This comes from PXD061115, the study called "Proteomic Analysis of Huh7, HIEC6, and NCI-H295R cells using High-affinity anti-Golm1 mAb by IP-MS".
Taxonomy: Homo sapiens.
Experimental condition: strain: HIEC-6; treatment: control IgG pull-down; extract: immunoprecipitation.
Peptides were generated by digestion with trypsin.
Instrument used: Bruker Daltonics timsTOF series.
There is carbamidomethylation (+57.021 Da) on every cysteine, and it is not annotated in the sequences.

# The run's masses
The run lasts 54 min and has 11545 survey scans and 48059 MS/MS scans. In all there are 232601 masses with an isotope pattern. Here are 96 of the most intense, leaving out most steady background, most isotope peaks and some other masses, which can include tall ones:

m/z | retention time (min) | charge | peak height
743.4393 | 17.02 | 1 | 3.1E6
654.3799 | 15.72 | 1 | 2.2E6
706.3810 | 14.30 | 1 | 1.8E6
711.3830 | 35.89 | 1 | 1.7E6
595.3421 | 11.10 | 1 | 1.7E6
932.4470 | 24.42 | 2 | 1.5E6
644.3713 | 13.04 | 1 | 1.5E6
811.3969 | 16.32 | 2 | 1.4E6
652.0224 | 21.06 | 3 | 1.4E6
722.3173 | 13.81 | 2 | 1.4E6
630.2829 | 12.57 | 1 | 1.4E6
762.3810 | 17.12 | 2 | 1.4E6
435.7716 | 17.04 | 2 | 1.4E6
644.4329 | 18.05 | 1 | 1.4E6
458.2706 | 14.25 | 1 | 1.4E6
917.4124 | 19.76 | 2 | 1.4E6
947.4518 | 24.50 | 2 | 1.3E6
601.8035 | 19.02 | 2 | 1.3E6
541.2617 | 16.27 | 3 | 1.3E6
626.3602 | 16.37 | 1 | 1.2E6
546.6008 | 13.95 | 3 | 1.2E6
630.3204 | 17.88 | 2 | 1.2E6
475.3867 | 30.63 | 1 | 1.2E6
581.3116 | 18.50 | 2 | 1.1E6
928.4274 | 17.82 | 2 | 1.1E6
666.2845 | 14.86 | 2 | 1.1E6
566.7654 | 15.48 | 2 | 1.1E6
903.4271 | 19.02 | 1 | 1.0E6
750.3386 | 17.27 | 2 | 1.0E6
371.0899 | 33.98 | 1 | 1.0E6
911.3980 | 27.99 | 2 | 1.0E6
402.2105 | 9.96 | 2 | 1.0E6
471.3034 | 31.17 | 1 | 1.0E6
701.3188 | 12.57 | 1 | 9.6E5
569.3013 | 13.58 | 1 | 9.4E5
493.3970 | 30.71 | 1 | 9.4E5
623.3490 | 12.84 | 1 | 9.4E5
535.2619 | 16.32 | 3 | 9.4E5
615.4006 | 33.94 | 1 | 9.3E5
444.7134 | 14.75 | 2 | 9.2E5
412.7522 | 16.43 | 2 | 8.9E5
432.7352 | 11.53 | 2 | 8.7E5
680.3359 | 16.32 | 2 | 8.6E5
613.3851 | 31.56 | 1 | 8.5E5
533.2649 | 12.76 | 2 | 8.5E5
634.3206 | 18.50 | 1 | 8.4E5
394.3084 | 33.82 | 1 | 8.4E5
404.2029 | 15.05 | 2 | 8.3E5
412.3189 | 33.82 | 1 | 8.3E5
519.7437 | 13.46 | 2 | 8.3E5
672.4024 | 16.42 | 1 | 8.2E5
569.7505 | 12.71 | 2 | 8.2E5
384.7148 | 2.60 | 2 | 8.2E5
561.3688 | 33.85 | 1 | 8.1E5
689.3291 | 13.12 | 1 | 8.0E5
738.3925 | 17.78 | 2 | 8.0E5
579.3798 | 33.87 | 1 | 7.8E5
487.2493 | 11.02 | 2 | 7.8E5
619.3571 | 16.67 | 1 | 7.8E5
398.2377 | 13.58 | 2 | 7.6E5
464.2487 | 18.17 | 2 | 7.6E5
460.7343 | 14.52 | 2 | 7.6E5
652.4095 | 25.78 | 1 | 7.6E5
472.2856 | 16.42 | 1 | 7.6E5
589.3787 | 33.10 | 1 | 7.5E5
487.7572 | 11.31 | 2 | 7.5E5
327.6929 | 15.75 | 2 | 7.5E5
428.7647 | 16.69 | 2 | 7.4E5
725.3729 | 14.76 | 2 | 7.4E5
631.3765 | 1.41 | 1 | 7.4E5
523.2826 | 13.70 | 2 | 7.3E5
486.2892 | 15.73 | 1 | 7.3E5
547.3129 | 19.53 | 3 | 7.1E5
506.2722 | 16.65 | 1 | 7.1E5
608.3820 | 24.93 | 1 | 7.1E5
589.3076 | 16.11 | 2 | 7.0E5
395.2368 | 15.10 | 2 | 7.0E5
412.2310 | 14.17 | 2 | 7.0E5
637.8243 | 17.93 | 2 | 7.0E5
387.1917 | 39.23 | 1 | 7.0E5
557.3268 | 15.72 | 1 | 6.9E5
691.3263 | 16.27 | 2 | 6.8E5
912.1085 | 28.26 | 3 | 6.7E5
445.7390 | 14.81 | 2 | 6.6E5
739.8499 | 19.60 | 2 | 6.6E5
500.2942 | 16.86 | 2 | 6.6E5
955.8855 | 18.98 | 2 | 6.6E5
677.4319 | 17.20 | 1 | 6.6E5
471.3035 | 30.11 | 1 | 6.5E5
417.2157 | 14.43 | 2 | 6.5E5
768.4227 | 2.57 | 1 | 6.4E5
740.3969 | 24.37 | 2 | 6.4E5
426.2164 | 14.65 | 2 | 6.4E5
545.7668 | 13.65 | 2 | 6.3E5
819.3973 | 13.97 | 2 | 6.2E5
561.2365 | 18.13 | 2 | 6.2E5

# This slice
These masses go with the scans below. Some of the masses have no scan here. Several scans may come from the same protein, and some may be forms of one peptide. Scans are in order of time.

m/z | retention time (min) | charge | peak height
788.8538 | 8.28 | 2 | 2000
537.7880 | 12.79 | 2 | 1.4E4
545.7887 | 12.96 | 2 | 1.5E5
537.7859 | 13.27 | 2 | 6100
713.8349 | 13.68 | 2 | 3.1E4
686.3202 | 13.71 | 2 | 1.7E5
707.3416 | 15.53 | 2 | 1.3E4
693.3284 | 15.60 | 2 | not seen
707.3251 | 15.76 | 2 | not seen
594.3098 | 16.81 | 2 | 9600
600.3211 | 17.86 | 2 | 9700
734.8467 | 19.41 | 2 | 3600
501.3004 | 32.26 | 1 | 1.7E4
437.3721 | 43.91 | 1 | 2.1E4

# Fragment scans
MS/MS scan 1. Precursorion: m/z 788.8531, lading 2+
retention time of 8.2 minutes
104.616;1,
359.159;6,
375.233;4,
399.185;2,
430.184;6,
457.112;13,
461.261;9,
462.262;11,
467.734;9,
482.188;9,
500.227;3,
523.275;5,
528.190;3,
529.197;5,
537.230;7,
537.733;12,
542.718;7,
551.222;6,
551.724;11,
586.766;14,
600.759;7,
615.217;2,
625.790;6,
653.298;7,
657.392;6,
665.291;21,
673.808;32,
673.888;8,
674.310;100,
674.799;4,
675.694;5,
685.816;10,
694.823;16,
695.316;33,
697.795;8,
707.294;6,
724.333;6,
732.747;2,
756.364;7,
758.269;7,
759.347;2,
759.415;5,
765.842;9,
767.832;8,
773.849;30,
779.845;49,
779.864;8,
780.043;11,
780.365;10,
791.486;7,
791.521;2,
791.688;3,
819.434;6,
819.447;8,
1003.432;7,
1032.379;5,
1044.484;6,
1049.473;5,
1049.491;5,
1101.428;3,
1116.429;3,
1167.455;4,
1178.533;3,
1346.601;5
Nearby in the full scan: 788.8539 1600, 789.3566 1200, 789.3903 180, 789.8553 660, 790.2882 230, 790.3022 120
Candidate: [Acetyl]-STPAEDDSRDSQVK [fairly high]
Explained peaks:
399.185	b4+
461.261	y4+
467.734	y8++
528.190	int(PAEDD)
665.291	y12-NH3++
673.808	y12++
707.294	b13-NH3++
724.333	y13++
758.269	b7+
779.845	p-H2O++
819.434	y7+
1049.491	y9+
1116.429	b10+
1178.533	y10+
1346.601	y12+

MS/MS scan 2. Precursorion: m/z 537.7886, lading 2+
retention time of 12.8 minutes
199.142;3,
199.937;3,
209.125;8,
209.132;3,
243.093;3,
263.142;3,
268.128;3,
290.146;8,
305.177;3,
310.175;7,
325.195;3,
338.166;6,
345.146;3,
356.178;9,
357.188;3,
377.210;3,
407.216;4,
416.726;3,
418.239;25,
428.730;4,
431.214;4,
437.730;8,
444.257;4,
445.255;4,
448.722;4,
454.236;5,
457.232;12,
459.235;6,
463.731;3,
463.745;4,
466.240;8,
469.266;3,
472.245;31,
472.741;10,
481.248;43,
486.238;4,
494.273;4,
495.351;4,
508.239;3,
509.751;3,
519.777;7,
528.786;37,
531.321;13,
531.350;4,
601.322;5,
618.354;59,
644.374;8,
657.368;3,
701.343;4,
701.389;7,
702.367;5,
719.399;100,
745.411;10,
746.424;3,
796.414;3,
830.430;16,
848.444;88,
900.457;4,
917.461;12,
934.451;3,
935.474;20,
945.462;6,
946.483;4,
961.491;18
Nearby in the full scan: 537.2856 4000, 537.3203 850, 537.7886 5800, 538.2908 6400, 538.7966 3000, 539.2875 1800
Candidate: [Delta:H(2)C(2)]-LSETSIKDR [low]
Explained peaks:
199.142	a2+
209.125	b2-H2O+
290.146	y2+
338.166	b3-H2O+
356.178	b3+
418.239	y3+
431.214	int(ETSI)
457.232	b4+
459.235	y8-H2O++
528.786	p-H2O++
531.321	y4+
601.322	y5-NH3+
618.354	y5+
701.389	y6-H2O+
702.367	y6-NH3+
719.399	y6+
830.430	y7-H2O+
848.444	y7+
900.457	b8+
917.461	y8-H2O+
935.474	y8+

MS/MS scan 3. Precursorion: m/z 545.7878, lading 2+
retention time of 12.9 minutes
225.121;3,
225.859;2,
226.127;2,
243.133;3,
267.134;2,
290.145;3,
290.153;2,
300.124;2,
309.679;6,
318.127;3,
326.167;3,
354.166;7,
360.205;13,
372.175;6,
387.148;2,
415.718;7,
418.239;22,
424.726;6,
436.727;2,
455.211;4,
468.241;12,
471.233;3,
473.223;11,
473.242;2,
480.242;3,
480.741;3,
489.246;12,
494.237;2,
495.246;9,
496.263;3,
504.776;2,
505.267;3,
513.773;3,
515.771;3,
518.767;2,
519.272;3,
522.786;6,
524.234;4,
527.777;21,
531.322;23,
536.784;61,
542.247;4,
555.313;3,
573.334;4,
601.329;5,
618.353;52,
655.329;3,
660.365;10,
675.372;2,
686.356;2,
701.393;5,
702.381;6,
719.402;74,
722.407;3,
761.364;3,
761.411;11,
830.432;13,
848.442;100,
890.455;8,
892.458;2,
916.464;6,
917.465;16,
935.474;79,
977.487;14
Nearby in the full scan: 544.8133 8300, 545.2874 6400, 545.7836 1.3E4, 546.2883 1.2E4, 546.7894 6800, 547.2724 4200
Candidate: [Acetyl]-LSETSIKDR [fairly high]
Explained peaks:
225.121	b2-H2O+
243.133	b2+
290.145	y2+
309.679	y5++
318.127	int(SET)
354.166	b3-H2O+
360.205	y6++
372.175	b3+
415.718	y7-H2O++
418.239	y3+
424.726	y7++
455.211	b4-H2O+
468.241	y8++
473.223	b4+
531.322	y4+
536.784	p-H2O++
542.247	b5-H2O+
601.329	y5-NH3+
618.353	y5+
655.329	b6-H2O+
701.393	y6-H2O+
702.381	y6-NH3+
719.402	y6+
830.432	y7-H2O+
848.442	y7+
916.464	b8+
917.465	y8-H2O+
935.474	y8+

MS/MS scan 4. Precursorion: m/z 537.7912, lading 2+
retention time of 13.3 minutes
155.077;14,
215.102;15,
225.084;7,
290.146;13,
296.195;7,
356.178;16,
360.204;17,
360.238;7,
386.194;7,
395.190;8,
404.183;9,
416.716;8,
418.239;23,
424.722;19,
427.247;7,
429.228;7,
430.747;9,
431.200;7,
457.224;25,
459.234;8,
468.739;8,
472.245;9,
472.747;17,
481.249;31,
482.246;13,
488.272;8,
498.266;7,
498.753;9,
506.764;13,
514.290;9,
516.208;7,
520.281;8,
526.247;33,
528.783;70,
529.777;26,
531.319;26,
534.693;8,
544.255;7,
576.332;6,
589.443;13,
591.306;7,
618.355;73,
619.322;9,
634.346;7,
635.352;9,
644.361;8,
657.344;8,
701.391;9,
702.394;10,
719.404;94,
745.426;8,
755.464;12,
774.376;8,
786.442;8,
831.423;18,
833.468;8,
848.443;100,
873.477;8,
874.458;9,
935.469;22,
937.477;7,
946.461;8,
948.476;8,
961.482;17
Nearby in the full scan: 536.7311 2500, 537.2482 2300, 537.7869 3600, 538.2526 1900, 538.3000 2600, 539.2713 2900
Against scan 3, this peptide measures about 15.99 Da lighter. The peaks in common include scan 3's y3+, y4+, y5+, y6+, y6++, y7+, y7++ and y8+. Shifted by that mass: that scan's b3+ to 356.178, b4+ to 457.224.
Candidate: [Delta:H(2)C(2)]-LSETSIKDR [medium]
Explained peaks:
290.146	y2+
356.178	b3+
360.204	y6++
418.239	y3+
424.722	y7++
457.224	b4+
459.234	y8-H2O++
514.290	y4-NH3+
526.247	b5-H2O+
528.783	p-H2O++
531.319	y4+
544.255	b5+
618.355	y5+
657.344	b6+
701.391	y6-H2O+
719.404	y6+
831.423	y7-NH3+
848.443	y7+
935.469	y8+

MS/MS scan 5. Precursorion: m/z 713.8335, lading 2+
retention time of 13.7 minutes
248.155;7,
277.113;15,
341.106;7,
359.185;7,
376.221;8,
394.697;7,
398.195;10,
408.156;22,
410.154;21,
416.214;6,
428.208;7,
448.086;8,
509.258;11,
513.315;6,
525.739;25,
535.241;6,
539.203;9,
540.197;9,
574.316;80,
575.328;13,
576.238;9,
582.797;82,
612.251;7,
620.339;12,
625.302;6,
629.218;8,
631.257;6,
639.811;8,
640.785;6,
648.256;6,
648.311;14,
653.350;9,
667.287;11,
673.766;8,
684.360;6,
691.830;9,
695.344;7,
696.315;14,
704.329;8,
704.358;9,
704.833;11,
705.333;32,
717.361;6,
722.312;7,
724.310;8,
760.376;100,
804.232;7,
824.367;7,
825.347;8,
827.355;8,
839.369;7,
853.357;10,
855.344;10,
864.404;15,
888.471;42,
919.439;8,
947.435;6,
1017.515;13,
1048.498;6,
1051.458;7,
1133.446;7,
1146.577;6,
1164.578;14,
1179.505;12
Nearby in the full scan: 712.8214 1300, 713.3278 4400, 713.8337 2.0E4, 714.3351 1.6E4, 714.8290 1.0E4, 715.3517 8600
Candidate: MMFEKGEPTQTK [high]
Explained peaks:
248.155	y2+
359.185	y3-NH3+
376.221	y3+
408.156	int(MFE)
410.154	b3+
428.208	int(PTQT)
509.258	y9++
539.203	b4+
574.316	y5+
582.797	y10++
639.811	y11-NH3++
640.785	b11++
648.311	y11++
667.287	b5+
696.315	a6+
704.833	p-H2O++
705.333	p-NH3++
724.310	b6+
760.376	y7+
853.357	b7+
888.471	y8+
1017.515	y9+
1051.458	b9+
1146.577	y10-H2O+
1164.578	y10+
1179.505	b10+

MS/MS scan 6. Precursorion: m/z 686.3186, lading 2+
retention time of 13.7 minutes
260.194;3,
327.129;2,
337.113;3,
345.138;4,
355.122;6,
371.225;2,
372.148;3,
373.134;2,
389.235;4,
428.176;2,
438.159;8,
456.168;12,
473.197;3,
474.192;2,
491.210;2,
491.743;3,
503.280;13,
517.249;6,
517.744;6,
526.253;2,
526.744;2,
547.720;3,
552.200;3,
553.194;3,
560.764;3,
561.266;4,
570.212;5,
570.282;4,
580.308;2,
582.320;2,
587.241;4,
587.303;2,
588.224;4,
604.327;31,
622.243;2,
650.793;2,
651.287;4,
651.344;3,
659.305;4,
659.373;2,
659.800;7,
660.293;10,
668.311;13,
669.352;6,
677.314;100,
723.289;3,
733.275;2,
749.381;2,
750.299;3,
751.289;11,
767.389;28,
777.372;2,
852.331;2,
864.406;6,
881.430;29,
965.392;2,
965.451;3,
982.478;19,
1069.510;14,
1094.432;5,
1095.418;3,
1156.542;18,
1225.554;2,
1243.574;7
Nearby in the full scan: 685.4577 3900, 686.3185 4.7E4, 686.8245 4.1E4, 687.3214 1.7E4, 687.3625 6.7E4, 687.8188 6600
Candidate: QSSSTNYTNELK [high]
Explained peaks:
260.194	y2+
327.129	int(TNE-H2O)
345.138	int(TNE)
371.225	y3-H2O+
372.148	b4-H2O+
373.134	b4-NH3+
389.235	y3+
473.197	b5-H2O+
491.210	b5+
491.743	y8++
503.280	y4+
526.253	y9-H2O++
526.744	y9-NH3++
587.241	b6-H2O+
587.303	y5-NH3+
588.224	b6-NH3+
604.327	y5+
677.314	p-H2O++
749.381	y6-H2O+
750.299	b7-H2O+
751.289	b7-NH3+
767.389	y6+
852.331	b8-NH3+
864.406	y7-NH3+
881.430	y7+
965.392	b9-H2O+
965.451	y8-NH3+
982.478	y8+
1069.510	y9+
1094.432	b10-H2O+
1095.418	b10-NH3+
1156.542	y10+
1225.554	y11-H2O+
1243.574	y11+

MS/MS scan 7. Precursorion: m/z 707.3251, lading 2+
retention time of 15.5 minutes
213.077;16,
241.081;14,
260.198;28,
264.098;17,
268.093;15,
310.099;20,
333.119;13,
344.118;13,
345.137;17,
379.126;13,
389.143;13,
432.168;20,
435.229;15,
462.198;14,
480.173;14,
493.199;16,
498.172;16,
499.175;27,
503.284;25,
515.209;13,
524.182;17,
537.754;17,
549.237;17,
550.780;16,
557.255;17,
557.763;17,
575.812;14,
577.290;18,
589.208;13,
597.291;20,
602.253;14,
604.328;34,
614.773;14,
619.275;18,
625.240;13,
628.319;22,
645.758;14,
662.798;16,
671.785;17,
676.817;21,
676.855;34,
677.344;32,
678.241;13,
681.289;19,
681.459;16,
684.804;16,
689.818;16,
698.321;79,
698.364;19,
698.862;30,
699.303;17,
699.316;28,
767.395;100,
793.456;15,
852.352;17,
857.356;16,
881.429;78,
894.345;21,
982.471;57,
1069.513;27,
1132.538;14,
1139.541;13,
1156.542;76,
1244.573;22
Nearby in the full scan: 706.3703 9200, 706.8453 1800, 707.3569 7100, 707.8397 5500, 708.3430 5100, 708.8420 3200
Compared with scan 6, the neutral mass is about 42.01 Da heavier. Recurring here: scan 6's y2+, y4+, y5+, y6+, y7+, y8+, y9+ and y10+.
Candidate: [Acetyl]-QSSSTNYTNELK [fairly high]
Explained peaks:
241.081	b2-NH3+
260.198	y2+
345.137	b3+
432.168	b4+
493.199	int(NYTN)
503.284	y4+
515.209	b5-H2O+
604.328	y5+
698.321	p-H2O++
767.395	y6+
881.429	y7+
894.345	b8-NH3+
982.471	y8+
1069.513	y9+
1139.541	y10-NH3+
1156.542	y10+

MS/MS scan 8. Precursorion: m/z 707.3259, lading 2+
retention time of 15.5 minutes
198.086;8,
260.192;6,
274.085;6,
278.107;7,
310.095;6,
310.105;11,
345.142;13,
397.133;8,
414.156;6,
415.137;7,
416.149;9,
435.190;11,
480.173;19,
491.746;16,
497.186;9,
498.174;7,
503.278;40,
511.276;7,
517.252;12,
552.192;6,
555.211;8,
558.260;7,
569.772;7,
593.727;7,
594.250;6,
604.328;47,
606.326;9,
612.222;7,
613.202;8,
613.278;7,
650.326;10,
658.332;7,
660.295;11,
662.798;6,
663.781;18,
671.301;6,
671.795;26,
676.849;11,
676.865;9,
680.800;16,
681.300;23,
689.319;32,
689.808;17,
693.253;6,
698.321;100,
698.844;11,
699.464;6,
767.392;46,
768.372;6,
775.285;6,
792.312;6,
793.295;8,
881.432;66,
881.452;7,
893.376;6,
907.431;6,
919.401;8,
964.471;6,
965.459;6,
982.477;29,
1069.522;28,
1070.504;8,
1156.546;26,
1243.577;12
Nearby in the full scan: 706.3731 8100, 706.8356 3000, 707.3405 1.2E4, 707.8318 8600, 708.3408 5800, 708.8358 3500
Same precursor as scan 7 and at about the same time. The peaks in common include scan 7's b3+, y4+, y5+, y6+, y7+, y8+, y9+ and y10+.
Candidate: [Acetyl]-QSSSTNYTNELK [fairly high]
Explained peaks:
345.142	b3+
414.156	b4-H2O+
491.746	y8++
503.278	y4+
569.772	y10-H2O++
604.328	y5+
613.278	y11-H2O++
698.321	p-H2O++
767.392	y6+
792.312	b7-H2O+
793.295	b7-NH3+
881.432	y7+
893.376	b8-H2O+
964.471	y8-H2O+
965.459	y8-NH3+
982.477	y8+
1069.522	y9+
1156.546	y10+
1243.577	y11+

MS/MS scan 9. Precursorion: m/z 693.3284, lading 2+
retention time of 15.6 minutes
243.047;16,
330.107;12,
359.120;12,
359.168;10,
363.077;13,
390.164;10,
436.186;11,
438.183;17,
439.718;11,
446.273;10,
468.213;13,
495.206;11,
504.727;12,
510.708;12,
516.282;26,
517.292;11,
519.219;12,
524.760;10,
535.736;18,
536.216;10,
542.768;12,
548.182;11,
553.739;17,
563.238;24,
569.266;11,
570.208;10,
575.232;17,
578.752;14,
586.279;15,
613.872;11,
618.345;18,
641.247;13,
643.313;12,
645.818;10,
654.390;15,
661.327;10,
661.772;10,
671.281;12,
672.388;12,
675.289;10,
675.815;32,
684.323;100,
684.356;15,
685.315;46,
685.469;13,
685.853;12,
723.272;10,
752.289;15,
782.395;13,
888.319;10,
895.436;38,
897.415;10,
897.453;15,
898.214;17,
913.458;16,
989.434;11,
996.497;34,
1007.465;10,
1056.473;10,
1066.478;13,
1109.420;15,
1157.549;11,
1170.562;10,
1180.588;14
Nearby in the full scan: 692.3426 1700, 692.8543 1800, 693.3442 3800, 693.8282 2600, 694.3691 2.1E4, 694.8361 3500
Candidate: QSSSTNYTNE[Methyl]LK [very low]
Explained peaks:
390.164	b4+
439.718	y7-NH3++
517.292	y4+
618.345	y5+
684.323	p-H2O++
895.436	y7+
996.497	y8+
1109.420	b10-NH3+
1170.562	y10+

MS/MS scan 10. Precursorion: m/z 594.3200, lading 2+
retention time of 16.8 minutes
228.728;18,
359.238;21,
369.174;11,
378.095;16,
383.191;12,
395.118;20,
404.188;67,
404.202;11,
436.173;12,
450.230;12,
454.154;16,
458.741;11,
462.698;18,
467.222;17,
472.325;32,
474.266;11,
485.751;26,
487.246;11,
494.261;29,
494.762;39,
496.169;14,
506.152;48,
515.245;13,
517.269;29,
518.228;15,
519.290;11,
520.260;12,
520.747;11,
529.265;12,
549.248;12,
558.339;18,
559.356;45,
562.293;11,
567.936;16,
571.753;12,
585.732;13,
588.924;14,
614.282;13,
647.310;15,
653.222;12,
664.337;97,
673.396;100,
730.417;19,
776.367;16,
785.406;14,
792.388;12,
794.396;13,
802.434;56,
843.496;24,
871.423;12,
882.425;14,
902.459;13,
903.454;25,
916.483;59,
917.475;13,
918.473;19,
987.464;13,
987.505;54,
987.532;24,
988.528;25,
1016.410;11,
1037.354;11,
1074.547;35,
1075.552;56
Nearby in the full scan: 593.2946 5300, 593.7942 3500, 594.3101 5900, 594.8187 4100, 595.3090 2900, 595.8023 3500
Candidate: ISANENSLAVR[Methyl] [fairly high]
Explained peaks:
359.238	y3+
369.174	b4-NH3+
450.230	y8-NH3++
458.741	y8++
472.325	y4+
485.751	y9-NH3++
487.246	a5+
494.261	y9++
515.245	b5+
529.265	y10-NH3++
559.356	y5+
673.396	y6+
785.406	y7-NH3+
802.434	y7+
882.425	b9-H2O+
916.483	y8+
987.532	y9+
988.528	y9+ isotope
1074.547	y10+

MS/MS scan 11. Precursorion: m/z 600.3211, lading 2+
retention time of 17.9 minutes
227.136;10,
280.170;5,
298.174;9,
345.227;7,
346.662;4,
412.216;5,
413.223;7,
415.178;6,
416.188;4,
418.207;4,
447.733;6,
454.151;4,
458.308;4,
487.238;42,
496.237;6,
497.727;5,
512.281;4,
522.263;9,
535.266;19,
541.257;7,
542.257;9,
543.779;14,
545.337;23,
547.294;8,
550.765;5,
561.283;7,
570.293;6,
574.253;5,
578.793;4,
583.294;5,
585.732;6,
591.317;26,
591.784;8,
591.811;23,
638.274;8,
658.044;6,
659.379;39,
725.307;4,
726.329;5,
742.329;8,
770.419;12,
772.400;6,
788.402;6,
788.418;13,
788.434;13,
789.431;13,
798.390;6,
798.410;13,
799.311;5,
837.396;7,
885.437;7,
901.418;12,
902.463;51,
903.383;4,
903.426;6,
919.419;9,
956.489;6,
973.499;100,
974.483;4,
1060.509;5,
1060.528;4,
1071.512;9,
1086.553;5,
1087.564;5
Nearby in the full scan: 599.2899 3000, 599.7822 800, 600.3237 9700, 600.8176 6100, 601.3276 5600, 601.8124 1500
Candidate: [Delta:H(2)C(2)]-ISANENSLAVR [medium]
Explained peaks:
227.136	b2+
298.174	b3+
412.216	b4+
458.308	y4+
541.257	b5+
545.337	y5+
591.317	p-H2O++
591.811	p-NH3++
638.274	b6-NH3+
659.379	y6+
725.307	b7-NH3+
742.329	b7+
788.418	y7+
885.437	y8-NH3+
902.463	y8+
973.499	y9+
1060.528	y10+

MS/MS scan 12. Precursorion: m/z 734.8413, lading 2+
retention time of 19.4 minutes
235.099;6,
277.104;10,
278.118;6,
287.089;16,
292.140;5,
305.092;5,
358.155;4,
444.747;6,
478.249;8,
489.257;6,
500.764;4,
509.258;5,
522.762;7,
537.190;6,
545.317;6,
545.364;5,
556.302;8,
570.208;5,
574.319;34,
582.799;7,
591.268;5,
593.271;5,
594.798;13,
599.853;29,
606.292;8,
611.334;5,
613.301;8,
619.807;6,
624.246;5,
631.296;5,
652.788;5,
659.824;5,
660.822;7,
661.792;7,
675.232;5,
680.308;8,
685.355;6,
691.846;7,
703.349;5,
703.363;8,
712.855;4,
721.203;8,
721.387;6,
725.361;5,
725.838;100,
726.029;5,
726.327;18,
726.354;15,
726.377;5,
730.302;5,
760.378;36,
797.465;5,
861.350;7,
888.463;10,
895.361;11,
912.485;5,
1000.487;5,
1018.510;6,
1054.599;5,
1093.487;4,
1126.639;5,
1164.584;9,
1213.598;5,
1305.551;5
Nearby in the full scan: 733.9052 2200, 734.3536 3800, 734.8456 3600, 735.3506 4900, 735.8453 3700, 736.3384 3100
Against scan 5, this peptide measures about 42.02 Da heavier. Shared peaks include that scan's y5+, y7+, y8+, y9++, y10+ and y10++. Shifted by that mass, divided by the ion's charge: that scan's b7+ to 895.361, b9+ to 1093.487, b11++ to 661.792.
Candidate: [Acetyl]-MMFEKGEPTQTK [fairly high]
Explained peaks:
277.104	a2+
287.089	b2-H2O+
444.747	y8++
509.258	y9++
556.302	y5-H2O+
574.319	y5+
582.799	y10++
652.788	b11-H2O++
661.792	b11++
685.355	y6-H2O+
703.363	y6+
725.838	p-H2O++
726.327	p-NH3++
760.378	y7+
888.463	y8+
895.361	b7+
1000.487	y9-NH3+
1093.487	b9+
1164.584	y10+
1305.551	b11-NH3+

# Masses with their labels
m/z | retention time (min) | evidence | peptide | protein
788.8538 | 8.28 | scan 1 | [Acetyl]-STPAEDDSRDSQVK | LIMA1
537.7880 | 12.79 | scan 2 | [Delta:H(2)C(2)]-LSETSIKDR (uncertain) | LIMA1, if the peptide is right
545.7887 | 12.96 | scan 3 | [Acetyl]-LSETSIKDR | LIMA1
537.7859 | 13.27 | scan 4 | [Delta:H(2)C(2)]-LSETSIKDR (uncertain) | LIMA1, if the peptide is right
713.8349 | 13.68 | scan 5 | MMFEKGEPTQTK | LIMA1
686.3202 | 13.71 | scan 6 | QSSSTNYTNELK | LIMA1
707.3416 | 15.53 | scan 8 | [Acetyl]-QSSSTNYTNELK | LIMA1
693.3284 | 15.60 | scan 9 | QSSSTNYTNE[Methyl]LK (only a guess) | LIMA1, if the peptide is right
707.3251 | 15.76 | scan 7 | [Acetyl]-QSSSTNYTNELK | LIMA1
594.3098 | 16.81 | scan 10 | ISANENSLAVR[Methyl] | LIMA1
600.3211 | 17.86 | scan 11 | [Delta:H(2)C(2)]-ISANENSLAVR (uncertain) | LIMA1, if the peptide is right
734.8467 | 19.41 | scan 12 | [Acetyl]-MMFEKGEPTQTK | LIMA1
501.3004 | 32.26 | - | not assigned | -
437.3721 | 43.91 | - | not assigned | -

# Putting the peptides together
- Scans 1, 3, 5, 6, 7, 8, 10 and 12: 5 peptides of LIM domain and actin-binding protein 1 (LIMA1, Q9UHB6). These scans cover residues 199-210, 262-270, 281-292 and 325-349 of its 759 residues. Scans 2, 4, 9 and 11 may belong here too.